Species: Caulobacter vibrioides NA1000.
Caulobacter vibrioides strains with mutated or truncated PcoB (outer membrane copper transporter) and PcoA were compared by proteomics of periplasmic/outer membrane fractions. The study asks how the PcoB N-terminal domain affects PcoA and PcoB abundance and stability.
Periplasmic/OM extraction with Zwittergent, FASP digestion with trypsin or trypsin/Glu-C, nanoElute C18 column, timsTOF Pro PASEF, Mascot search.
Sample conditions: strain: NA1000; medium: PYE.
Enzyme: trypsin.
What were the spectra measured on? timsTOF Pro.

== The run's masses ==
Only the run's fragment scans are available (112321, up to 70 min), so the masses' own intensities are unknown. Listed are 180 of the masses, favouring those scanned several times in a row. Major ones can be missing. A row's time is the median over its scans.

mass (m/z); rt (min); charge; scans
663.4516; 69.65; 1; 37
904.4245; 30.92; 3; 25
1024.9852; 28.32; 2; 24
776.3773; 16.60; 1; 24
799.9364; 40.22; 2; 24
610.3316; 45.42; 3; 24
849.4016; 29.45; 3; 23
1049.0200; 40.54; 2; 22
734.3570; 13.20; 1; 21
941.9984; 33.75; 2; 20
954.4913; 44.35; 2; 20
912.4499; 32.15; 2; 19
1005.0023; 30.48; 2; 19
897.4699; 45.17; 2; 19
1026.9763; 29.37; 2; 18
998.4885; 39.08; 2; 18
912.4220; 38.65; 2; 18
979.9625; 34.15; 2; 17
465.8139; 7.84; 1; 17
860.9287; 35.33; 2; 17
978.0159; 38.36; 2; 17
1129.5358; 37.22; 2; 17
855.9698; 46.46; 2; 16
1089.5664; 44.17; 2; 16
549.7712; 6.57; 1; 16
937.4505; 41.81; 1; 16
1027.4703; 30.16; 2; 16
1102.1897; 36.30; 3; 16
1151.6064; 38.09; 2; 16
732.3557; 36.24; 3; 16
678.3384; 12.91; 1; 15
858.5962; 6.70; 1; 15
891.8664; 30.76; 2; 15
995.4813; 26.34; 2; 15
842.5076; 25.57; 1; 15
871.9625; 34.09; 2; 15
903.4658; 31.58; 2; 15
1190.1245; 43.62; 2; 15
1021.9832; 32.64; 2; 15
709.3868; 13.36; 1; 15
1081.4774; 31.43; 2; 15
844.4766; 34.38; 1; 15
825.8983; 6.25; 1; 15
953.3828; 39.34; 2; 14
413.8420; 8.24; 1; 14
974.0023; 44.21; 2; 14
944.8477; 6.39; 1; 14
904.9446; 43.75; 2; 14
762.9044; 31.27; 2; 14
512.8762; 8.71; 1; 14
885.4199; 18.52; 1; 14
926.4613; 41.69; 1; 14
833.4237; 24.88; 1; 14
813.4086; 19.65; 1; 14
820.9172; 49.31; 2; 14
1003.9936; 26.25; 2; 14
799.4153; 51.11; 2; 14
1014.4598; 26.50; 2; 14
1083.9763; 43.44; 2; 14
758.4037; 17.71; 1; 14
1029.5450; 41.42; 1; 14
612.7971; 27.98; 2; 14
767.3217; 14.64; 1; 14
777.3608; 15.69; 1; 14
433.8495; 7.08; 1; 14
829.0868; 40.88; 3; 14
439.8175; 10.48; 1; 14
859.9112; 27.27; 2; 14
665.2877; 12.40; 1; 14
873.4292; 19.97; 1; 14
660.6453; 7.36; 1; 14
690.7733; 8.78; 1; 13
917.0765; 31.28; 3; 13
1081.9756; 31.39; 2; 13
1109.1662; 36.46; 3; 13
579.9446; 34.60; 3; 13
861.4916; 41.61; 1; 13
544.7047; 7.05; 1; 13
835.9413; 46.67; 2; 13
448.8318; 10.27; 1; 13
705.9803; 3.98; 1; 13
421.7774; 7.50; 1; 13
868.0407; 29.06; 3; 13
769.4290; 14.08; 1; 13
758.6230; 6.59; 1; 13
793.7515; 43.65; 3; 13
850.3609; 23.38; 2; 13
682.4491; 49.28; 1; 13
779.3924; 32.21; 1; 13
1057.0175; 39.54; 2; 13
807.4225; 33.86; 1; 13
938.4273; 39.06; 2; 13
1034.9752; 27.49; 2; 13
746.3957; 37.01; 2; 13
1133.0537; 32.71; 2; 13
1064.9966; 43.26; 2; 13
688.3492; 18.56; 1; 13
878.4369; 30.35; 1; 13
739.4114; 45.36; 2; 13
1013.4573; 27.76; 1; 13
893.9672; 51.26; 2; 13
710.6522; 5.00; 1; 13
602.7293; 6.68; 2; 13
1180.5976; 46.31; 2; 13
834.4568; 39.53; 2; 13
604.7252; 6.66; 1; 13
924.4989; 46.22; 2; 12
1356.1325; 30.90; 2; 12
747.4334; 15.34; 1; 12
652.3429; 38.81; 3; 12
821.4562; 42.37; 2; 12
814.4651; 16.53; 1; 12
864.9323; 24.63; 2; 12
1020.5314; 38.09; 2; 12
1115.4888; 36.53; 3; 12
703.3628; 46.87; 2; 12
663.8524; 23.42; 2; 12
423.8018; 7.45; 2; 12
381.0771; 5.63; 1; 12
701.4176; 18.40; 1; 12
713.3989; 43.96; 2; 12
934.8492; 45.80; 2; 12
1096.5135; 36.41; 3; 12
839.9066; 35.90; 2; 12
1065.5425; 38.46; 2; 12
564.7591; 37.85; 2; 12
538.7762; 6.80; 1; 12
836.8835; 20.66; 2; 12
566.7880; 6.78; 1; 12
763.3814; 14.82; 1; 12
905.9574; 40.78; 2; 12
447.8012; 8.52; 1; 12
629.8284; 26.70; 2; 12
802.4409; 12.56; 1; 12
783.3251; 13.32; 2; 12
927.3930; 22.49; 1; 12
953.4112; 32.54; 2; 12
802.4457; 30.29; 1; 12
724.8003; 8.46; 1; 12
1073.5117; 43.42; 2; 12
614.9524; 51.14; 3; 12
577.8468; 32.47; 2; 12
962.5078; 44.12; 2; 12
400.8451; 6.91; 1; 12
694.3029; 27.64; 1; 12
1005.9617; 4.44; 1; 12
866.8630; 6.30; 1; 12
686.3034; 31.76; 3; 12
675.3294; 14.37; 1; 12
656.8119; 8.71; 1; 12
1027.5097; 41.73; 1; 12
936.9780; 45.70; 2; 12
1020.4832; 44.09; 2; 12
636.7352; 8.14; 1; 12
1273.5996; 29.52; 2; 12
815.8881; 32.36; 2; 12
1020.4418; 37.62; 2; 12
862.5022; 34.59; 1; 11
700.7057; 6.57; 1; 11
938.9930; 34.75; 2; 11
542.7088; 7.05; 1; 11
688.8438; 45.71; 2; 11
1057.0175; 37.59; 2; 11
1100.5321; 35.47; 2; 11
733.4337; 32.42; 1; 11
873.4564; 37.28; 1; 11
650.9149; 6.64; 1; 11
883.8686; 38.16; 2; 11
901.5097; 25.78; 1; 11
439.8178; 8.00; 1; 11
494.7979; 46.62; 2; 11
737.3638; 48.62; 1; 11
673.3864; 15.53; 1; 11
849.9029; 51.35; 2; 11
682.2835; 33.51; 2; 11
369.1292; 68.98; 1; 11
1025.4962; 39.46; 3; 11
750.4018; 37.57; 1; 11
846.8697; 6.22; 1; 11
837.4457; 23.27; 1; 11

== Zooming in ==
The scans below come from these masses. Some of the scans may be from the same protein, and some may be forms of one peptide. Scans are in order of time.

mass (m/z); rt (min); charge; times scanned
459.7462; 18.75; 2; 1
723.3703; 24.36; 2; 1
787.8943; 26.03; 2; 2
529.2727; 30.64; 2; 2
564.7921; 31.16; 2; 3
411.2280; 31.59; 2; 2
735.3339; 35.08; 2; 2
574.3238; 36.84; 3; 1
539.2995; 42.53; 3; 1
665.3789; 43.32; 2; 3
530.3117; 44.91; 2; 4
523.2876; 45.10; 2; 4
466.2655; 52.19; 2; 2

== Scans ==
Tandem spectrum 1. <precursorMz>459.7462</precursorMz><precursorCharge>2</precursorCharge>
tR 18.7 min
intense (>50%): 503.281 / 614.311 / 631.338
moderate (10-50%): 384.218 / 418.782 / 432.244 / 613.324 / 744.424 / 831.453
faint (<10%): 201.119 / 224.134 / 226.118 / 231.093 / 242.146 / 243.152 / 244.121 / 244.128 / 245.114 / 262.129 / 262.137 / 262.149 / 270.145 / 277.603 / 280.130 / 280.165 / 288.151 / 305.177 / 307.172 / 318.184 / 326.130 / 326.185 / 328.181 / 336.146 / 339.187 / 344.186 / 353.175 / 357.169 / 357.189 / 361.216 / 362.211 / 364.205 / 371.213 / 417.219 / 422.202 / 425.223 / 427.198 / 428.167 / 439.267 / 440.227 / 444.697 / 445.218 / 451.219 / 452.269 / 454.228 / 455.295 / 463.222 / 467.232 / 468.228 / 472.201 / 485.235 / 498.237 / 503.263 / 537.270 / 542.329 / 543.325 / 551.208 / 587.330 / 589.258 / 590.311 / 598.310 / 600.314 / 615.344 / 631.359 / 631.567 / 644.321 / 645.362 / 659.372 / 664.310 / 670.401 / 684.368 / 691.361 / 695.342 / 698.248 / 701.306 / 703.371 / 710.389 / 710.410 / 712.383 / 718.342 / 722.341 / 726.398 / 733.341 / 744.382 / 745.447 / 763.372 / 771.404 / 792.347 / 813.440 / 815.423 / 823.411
Fragment matches:
244.128  y2-18
245.114  y2-17
262.137  y2
270.145  b3-18
288.151  b3
307.172  y6-18^2
364.205  y7-17^2
432.244  y4
503.281  y5
613.324  y6-18
614.311  y6-17
631.338  y6
744.424  y7
813.440  y8-18
831.453  y8
Peptide call: SSLQAAVDK
Confidence: 0.95
Protein: PiuB-family transmembrane transporter (CCNA_03022, A0A0H3CDQ3)

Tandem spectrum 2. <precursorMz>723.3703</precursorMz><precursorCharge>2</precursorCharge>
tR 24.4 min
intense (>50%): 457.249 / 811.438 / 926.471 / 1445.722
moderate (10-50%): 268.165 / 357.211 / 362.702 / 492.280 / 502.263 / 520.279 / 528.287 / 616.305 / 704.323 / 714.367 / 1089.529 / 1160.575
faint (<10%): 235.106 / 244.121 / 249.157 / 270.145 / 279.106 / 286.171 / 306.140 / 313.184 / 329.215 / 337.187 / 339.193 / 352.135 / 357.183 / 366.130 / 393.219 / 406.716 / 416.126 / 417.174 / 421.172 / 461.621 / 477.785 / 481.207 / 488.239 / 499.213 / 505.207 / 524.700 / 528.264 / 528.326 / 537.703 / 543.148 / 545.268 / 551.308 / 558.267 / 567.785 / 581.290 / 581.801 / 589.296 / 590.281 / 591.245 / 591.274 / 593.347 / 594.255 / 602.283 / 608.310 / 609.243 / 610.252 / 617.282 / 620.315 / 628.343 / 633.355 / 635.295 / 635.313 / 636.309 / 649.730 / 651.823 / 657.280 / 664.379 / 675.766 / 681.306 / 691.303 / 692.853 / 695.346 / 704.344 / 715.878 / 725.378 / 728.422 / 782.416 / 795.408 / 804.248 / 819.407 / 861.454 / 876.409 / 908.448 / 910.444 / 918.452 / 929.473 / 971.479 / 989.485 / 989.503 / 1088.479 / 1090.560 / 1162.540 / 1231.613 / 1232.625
Fragment matches:
235.106  internal AY
268.165  b3-18
286.171  b3
329.215  a4
357.211  b4
362.702  y7^2
366.130  internal YDS
421.172  internal AAYD
457.249  y4
492.280  a5
502.263  b5-18
520.279  b5
528.287  y5
545.268  y10^2
616.305  y12^2
617.282  b6-18
635.295  b6
704.323  b7-18
714.367  precursor-18^2
811.438  y8
908.448  y9-18
918.452  b9
926.471  y9
971.479  b10-18
989.485  b10
1089.529  y10
1160.575  y11
1231.613  y12
1232.625  y12 isotope
Peptide call: LTAAYDSPVAPGQR
Confidence: 0.99
Protein: PiuB-family transmembrane transporter (CCNA_03022, A0A0H3CDQ3)

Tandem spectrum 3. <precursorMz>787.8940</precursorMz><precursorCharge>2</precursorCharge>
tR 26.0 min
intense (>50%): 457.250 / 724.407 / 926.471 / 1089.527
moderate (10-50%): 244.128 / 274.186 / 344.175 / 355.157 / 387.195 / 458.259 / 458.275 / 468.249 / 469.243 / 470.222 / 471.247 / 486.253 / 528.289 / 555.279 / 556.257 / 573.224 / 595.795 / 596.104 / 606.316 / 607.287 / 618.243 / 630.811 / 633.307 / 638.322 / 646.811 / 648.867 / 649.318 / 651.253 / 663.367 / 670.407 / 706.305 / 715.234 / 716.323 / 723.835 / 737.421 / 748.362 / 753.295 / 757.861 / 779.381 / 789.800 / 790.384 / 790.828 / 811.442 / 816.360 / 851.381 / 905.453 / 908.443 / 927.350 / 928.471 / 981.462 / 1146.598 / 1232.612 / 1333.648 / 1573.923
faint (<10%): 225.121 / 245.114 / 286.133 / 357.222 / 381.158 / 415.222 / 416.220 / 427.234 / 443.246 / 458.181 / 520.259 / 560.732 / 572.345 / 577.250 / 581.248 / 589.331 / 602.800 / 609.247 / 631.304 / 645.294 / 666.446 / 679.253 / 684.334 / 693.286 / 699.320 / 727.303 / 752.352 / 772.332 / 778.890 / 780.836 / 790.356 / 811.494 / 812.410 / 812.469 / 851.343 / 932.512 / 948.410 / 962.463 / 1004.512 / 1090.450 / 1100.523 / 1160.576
Compared with scan 2, the neutral mass is about 129.05 Da heavier. Shared peaks include that scan's y4, y5, y8, y9, y10 and y11. Moved by the same mass: that scan's b3 to 415.222 (b4 here), b4 to 486.253 (b5 here), b5 to 649.318 (b6 here).
Fragment matches:
225.121  b2-18
244.128  internal TAA
415.222  b4
457.250  y4
458.259  a5
468.249  b5-18
486.253  b5
528.289  y5
631.304  b6-18
649.318  b6
724.407  y7
778.890  precursor-18^2
779.381  precursor-17^2
811.442  y8
851.381  b8
908.443  y9-18
926.471  y9
1089.527  y10
1100.523  b11-18
1160.576  y11
Peptide call: ELTAAYDSPVAPGQR
Confidence: 0.99
Protein: PiuB-family transmembrane transporter (CCNA_03022, A0A0H3CDQ3)

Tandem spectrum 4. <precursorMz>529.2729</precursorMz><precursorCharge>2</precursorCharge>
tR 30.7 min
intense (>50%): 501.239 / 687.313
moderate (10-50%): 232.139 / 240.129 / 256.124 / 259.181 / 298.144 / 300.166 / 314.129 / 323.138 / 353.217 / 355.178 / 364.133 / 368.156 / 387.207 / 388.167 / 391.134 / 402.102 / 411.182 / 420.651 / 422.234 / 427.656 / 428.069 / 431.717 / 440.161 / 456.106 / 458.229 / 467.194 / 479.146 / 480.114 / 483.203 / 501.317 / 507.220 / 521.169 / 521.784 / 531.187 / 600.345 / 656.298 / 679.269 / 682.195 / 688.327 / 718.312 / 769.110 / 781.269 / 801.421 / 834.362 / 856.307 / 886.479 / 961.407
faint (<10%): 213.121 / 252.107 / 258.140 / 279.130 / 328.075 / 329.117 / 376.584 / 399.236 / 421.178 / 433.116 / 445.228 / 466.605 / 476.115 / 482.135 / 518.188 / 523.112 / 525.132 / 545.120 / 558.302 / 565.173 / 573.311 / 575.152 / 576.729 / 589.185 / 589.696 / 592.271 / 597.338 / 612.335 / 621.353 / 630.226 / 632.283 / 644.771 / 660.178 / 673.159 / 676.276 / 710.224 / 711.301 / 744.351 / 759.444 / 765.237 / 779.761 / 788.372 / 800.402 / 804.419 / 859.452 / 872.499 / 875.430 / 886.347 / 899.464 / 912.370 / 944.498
Fragment matches:
232.139  y2
240.129  b3-18
258.140  b3
353.217  b4-18
501.239  y5
687.313  y6
800.402  y7
899.464  y8
Peptide call: SAVLWPGDGR
Confidence: 0.99
Protein: TonB dependent receptor (CCNA_03615, A0A0H3CDK2)

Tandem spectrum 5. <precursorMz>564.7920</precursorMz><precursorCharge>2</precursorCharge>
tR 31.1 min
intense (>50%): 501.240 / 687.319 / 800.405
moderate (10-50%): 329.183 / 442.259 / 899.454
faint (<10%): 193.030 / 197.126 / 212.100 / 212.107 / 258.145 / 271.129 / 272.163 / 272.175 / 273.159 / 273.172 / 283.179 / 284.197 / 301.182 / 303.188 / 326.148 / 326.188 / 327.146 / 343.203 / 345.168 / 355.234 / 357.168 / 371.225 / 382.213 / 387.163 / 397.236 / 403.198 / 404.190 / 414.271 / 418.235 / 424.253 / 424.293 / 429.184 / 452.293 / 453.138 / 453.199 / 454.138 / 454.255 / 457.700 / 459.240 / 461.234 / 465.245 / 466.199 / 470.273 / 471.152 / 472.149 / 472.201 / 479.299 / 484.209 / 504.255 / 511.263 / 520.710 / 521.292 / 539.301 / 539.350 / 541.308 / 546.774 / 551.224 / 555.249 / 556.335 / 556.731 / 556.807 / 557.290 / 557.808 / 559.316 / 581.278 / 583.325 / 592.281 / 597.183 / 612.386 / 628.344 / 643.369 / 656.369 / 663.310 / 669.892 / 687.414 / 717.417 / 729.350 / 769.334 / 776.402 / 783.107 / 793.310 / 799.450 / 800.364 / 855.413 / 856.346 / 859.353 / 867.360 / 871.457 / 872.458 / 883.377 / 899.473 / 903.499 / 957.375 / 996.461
Against scan 4, the neutral mass is about 71.04 Da heavier. Recurring here: that scan's y5, y6, y7 and y8. Moved by the same mass: that scan's b3 to 329.183 (b4 here).
Fragment matches:
212.100  b3-18
258.145  internal SAV
284.197  internal AVL
329.183  b4
371.225  internal SAVL
387.163  y4-17
404.190  y4
424.253  b5-18
470.273  internal AVLW
484.209  y5-17
501.240  y5
628.344  b6
687.319  y6
800.405  y7
899.473  y8
Peptide call: ASAVLWPGDGR
Confidence: 0.99
Protein: TonB dependent receptor (CCNA_03615, A0A0H3CDK2)

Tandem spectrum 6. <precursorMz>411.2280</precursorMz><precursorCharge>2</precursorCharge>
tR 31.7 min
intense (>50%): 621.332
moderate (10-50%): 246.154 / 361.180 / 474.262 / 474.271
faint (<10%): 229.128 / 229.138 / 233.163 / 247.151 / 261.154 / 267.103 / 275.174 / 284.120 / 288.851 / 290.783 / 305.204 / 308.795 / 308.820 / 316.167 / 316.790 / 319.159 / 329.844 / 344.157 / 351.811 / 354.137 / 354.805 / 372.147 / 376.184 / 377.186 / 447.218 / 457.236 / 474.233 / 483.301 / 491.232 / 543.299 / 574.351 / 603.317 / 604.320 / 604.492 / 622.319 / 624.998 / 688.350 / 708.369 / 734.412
Fragment matches:
229.128  y2-17
246.154  y2
344.157  y3-17
361.180  y3
376.184  internal FLD
447.218  internal FLDA
457.236  y4-17
474.262  y4
603.317  y5-18
621.332  y5
734.412  y6
Peptide call: SLFLDAR
Confidence: 0.99
Protein: TonB dependent receptor (CCNA_03615, A0A0H3CDK2)

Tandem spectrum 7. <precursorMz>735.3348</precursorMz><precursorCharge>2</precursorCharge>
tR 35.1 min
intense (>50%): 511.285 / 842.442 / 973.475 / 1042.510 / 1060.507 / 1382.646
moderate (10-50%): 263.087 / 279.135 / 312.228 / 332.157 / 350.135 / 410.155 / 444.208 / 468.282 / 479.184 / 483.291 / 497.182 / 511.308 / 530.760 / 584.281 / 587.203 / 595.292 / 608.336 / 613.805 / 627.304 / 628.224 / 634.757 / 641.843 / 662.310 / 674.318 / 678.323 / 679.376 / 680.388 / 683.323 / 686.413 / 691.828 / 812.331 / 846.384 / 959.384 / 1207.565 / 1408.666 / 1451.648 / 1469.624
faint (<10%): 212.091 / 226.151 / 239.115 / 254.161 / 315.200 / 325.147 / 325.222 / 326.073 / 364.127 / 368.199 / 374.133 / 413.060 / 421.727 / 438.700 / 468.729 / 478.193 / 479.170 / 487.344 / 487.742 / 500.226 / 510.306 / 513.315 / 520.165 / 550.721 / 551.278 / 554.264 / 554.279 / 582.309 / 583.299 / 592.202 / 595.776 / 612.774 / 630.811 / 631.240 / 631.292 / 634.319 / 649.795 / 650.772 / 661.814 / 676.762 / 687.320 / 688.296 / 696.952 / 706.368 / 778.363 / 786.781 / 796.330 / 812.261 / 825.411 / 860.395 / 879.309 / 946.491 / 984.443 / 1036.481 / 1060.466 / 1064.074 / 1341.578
Fragment matches:
226.151  b2
263.087  y2
332.157  internal PAY
350.135  internal SFD
410.155  y3
421.727  b8^2
479.170  y4-18
483.291  a5
497.182  y4
511.285  b5
530.760  b10^2
551.278  internal PGEVPA
595.292  b11-18^2
595.776  b11-17^2
608.336  b6
628.224  y5
661.814  b12^2
679.376  b7
825.411  b8-17
842.442  b8
959.384  y8
973.475  b9
1042.510  b10-18
1060.507  b10
1207.565  b11
1341.578  y12
Peptide call: KPGEVPAYMSFDE
Confidence: 0.99
Protein: PiuB-family transmembrane transporter (CCNA_03022, A0A0H3CDQ3)

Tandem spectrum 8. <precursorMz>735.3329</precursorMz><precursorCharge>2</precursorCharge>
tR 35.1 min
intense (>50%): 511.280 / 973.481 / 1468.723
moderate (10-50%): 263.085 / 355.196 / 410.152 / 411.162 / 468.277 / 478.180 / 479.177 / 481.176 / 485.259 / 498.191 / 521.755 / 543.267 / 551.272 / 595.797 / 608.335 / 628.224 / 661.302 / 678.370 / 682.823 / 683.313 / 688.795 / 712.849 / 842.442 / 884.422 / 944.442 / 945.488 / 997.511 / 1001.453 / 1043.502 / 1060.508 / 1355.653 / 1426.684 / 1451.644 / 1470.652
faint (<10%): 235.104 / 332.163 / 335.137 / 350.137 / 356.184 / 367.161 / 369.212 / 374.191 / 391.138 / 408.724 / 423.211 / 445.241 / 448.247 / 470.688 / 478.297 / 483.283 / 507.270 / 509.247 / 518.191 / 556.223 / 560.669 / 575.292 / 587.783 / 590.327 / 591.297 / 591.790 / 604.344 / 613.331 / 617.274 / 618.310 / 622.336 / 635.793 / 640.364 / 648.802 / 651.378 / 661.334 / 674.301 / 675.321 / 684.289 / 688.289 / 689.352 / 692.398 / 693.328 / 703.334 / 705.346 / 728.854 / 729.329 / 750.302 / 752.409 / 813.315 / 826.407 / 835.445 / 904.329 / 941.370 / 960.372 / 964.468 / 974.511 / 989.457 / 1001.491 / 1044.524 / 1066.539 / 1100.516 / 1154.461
Same precursor as scan 7 and at about the same time. Recurring here: scan 7's b5, b6, b8, b9, b10, y2, y3 and y5.
Fragment matches:
263.085  y2
410.152  y3
479.177  y4-18
511.280  b5
521.755  b10-18^2
590.327  b6-18
608.335  b6
628.224  y5
842.442  b8
941.370  y8-18
973.481  b9
1060.508  b10
Peptide call: KPGEVPAYMSFDE
Confidence: 0.99
Protein: PiuB-family transmembrane transporter (CCNA_03022, A0A0H3CDQ3)

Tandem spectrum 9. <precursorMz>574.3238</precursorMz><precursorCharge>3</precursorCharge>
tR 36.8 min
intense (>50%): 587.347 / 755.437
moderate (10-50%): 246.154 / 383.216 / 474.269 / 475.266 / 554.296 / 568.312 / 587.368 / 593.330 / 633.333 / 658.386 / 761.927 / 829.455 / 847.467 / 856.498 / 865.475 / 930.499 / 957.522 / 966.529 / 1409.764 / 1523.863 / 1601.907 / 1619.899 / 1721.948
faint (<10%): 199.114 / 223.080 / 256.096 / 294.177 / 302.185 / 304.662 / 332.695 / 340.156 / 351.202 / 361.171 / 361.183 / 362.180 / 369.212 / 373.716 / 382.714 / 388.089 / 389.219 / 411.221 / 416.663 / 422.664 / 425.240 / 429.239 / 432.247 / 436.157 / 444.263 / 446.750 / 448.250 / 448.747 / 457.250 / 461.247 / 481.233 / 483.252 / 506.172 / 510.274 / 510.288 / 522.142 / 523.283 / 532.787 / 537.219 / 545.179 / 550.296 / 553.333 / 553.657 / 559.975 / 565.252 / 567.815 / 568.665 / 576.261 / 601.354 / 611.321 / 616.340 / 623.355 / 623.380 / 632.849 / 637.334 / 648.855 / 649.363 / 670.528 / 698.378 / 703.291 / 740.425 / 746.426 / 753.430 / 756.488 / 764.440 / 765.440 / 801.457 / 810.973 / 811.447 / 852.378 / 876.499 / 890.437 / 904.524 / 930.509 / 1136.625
Fragment matches:
246.154  y2
294.177  y5^2
361.183  y3
369.212  y7-18^2
373.716  b7-18^2
382.714  b7^2
474.269  y4
510.288  internal PALID
523.283  b10-18^2
550.296  internal PLTTH
567.815  b11^2
568.312  precursor-18^3
587.347  y5
633.333  b6-18
658.386  y6
746.426  b7-18
753.430  y14-17^2
755.437  y7
761.927  y14^2
764.440  b7
801.457  y15-18^2
847.467  b8-18
856.498  y8
865.475  b8
957.522  y9
966.529  b9
1409.764  y13
1601.907  y15-18
1619.899  y15
Peptide call: TPLTTHLTTPALIDAR
Confidence: 0.99
Protein: PiuB-family transmembrane transporter (CCNA_03022, A0A0H3CDQ3)

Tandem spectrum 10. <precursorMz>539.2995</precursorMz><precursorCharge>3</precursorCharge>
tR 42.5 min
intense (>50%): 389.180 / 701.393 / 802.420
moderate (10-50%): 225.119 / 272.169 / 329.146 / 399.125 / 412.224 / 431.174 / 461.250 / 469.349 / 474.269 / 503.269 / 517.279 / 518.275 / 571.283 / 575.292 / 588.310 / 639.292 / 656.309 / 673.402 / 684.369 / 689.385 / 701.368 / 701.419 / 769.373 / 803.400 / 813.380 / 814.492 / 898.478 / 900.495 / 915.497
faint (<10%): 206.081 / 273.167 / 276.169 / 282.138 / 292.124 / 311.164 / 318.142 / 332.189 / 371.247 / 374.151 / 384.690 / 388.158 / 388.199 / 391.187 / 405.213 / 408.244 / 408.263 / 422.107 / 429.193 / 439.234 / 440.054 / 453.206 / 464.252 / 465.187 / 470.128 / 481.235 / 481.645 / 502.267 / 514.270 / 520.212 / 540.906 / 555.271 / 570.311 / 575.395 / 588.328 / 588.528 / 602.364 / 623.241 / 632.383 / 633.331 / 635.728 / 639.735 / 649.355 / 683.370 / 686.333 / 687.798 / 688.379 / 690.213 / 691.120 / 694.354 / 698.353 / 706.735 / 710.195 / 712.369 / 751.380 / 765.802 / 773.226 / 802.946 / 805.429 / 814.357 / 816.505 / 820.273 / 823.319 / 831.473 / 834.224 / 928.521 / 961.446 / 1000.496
Fragment matches:
318.142  internal PGY
389.180  internal APGY
405.213  internal GYAI
461.250  y4
502.267  internal PGYAI
517.279  b5
570.311  b6-18
571.283  b6-17
575.292  y5
588.310  b6
673.402  a7
684.369  b7-17
688.379  y6
701.393  b7
802.420  y7
814.492  b8
898.478  y8-17
915.497  y8
928.521  b9
Peptide call: KAPGYAILNLNAGWK
Confidence: 0.99
Protein: TonB dependent receptor (CCNA_03615, A0A0H3CDK2)

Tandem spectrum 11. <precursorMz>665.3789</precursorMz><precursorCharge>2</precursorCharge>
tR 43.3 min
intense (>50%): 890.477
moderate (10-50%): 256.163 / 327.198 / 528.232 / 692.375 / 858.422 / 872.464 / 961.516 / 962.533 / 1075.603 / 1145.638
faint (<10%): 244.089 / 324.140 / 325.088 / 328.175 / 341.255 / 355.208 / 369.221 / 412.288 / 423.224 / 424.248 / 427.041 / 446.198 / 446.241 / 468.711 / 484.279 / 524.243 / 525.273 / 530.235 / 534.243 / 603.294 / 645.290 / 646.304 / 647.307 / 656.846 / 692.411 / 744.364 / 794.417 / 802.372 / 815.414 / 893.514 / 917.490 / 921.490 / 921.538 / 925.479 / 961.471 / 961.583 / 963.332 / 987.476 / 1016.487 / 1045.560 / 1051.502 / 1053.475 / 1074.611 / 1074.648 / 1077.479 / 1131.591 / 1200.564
Fragment matches:
256.163  b3
692.375  y5
872.464  y7-18
890.477  y7
961.516  y8
1074.611  y9
1145.638  y10
Peptide call: LAAIAPTPWYVK
Confidence: 0.90
Protein: PiuB-family transmembrane transporter (CCNA_03022, A0A0H3CDQ3)

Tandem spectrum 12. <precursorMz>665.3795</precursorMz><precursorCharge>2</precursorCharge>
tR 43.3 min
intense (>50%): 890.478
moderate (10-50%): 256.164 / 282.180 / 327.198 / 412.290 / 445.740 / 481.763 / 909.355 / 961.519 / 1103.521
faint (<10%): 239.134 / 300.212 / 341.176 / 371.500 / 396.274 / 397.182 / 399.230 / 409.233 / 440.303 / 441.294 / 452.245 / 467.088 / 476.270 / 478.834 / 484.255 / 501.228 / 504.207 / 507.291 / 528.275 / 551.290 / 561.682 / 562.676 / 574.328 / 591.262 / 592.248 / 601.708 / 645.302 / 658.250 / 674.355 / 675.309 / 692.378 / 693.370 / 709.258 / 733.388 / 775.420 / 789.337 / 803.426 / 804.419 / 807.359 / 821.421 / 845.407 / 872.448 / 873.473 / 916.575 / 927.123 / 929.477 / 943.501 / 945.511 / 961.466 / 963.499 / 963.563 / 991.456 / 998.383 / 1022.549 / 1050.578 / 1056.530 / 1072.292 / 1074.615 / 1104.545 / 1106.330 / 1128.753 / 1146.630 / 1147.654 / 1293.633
The same precursor as scan 11 and at about the same time. Shared peaks include scan 11's b3, y5, y7, y8 and y9.
Fragment matches:
256.164  b3
282.180  internal IAP
445.740  y7^2
645.302  internal PTPWY
692.378  y5
775.420  y6-18
890.478  y7
943.501  y8-18
961.519  y8
1074.615  y9
Peptide call: LAAIAPTPWYVK
Confidence: 0.70
Protein: PiuB-family transmembrane transporter (CCNA_03022, A0A0H3CDQ3), if the peptide is right

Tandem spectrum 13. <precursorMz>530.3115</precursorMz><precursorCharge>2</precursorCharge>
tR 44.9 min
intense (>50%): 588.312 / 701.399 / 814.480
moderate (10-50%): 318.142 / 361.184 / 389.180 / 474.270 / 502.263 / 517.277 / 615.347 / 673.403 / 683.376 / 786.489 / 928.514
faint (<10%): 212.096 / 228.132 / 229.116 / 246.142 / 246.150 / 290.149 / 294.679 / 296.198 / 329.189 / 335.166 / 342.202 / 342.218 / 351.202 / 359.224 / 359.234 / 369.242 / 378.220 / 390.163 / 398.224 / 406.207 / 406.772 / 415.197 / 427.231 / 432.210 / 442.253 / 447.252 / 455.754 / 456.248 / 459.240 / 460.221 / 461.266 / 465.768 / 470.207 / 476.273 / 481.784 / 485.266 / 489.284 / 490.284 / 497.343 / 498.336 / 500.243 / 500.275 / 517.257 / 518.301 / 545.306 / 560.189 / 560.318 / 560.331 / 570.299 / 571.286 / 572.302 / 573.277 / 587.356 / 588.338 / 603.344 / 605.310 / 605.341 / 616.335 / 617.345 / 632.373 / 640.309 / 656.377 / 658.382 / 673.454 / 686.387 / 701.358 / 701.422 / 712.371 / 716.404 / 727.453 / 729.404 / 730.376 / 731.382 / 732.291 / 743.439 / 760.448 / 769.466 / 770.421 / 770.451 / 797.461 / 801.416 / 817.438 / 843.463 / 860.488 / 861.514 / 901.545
Against scan 10, this peptide measures about 556.27 Da lighter. The peaks in common include that scan's b5, b6, b7, b8 and b9. Shifted by that mass: that scan's y8 to 359.224 (y3 here).
Fragment matches:
228.132  y2-18
229.116  y2-17
246.142  y2
318.142  internal PGY
342.202  y3-17
351.202  b7^2
359.224  y3
389.180  internal APGY
455.754  b9-18^2
456.248  b9-17^2
489.284  a5
500.243  b5-17
502.263  internal PGYAI
517.277  b5
560.318  a6
570.299  b6-18
571.286  b6-17
588.312  b6
615.347  internal PGYAIL
673.403  a7
683.376  b7-18
701.399  b7
786.489  a8
797.461  b8-17
814.480  b8
843.463  y8-17
860.488  y8
928.514  b9
Peptide call: KAPGYAILNL
Confidence: 0.99
Protein: TonB dependent receptor (CCNA_03615, A0A0H3CDK2)

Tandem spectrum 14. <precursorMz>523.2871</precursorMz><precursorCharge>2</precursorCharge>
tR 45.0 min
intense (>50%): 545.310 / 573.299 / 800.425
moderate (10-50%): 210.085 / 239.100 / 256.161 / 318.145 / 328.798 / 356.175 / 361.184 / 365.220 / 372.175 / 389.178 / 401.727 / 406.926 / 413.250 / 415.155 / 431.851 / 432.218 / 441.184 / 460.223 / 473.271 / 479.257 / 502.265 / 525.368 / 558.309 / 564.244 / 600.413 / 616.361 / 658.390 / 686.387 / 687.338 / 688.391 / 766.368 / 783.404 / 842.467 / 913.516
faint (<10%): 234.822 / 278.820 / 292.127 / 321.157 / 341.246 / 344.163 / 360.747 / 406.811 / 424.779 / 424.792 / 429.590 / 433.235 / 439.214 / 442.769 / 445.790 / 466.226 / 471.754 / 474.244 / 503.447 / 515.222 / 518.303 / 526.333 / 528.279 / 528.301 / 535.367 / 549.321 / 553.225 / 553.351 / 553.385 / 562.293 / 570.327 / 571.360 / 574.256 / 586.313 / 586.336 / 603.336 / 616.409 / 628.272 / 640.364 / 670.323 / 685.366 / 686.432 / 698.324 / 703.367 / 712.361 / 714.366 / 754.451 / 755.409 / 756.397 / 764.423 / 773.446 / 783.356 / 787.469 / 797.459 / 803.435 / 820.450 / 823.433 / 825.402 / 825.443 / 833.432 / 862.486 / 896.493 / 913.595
Fragment matches:
292.127  internal GYA
318.145  internal PGY
361.184  a4
389.178  b4
460.223  b5
473.271  y4
502.265  internal PGYAI
545.310  a6
573.299  b6
640.364  y6-17
658.390  a7
686.387  b7
783.404  b8-17
800.425  b8
803.435  y7-17
820.450  y7
896.493  b9-17
913.516  b9
Peptide call: APGYAILNLN
Confidence: 0.98
Protein: TonB dependent receptor (CCNA_03615, A0A0H3CDK2)

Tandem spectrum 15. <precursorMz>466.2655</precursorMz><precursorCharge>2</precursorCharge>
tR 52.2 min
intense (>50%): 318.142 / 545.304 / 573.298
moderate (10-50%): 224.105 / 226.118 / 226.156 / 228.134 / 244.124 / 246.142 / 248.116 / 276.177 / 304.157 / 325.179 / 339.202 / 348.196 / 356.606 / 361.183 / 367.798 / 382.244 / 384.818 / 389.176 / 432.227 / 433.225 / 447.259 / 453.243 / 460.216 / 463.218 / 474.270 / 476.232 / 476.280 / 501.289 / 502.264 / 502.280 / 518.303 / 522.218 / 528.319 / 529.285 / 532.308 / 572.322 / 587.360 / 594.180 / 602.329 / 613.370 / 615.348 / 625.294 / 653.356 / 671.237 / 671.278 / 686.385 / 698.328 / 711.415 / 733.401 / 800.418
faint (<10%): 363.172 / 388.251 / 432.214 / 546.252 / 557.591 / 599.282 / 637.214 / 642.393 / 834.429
Relative to scan 14, this peptide measures about 114.04 Da lighter. Shared peaks include scan 14's b4, b5, b6, b7 and b8.
Fragment matches:
226.118  b3
228.134  y2-18
246.142  y2
318.142  internal PGY
361.183  a4
389.176  b4
460.216  b5
502.264  internal PGYAI
545.304  a6
573.298  b6
615.348  internal PGYAIL
686.385  b7
800.418  b8
Peptide call: APGYAILNL
Confidence: 0.98
Protein: TonB dependent receptor (CCNA_03615, A0A0H3CDK2)

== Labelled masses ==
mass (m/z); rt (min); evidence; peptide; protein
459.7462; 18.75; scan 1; SSLQAAVDK; PiuB-family transmembrane transporter (A0A0H3CDQ3)
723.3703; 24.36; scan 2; LTAAYDSPVAPGQR; PiuB-family transmembrane transporter (A0A0H3CDQ3)
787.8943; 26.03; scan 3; ELTAAYDSPVAPGQR; PiuB-family transmembrane transporter (A0A0H3CDQ3)
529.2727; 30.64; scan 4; SAVLWPGDGR; TonB dependent receptor (A0A0H3CDK2)
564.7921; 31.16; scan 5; ASAVLWPGDGR; TonB dependent receptor (A0A0H3CDK2)
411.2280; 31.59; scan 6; SLFLDAR; TonB dependent receptor (A0A0H3CDK2)
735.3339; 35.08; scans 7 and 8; KPGEVPAYMSFDE; PiuB-family transmembrane transporter (A0A0H3CDQ3)
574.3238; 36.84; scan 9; TPLTTHLTTPALIDAR; PiuB-family transmembrane transporter (A0A0H3CDQ3)
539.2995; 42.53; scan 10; KAPGYAILNLNAGWK; TonB dependent receptor (A0A0H3CDK2)
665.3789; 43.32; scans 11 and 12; LAAIAPTPWYVK; PiuB-family transmembrane transporter (A0A0H3CDQ3)
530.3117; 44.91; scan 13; KAPGYAILNL; TonB dependent receptor (A0A0H3CDK2)
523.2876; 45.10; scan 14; APGYAILNLN; TonB dependent receptor (A0A0H3CDK2)
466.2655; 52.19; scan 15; APGYAILNL; TonB dependent receptor (A0A0H3CDK2)

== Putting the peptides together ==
- Scans 1, 2, 3, 7, 8, 9 and 11: 6 peptides of PiuB-family transmembrane transporter (CCNA_03022, A0A0H3CDQ3). These scans cover residues 104-116, 259-282, 316-331 and 335-346 of its 394 residues. Scan 12 may belong here too.
- Scans 4, 5, 6, 10, 13, 14 and 15: 7 peptides of TonB dependent receptor (CCNA_03615, A0A0H3CDK2). These scans cover residues 620-634, 640-646 and 666-676 of its 686 residues.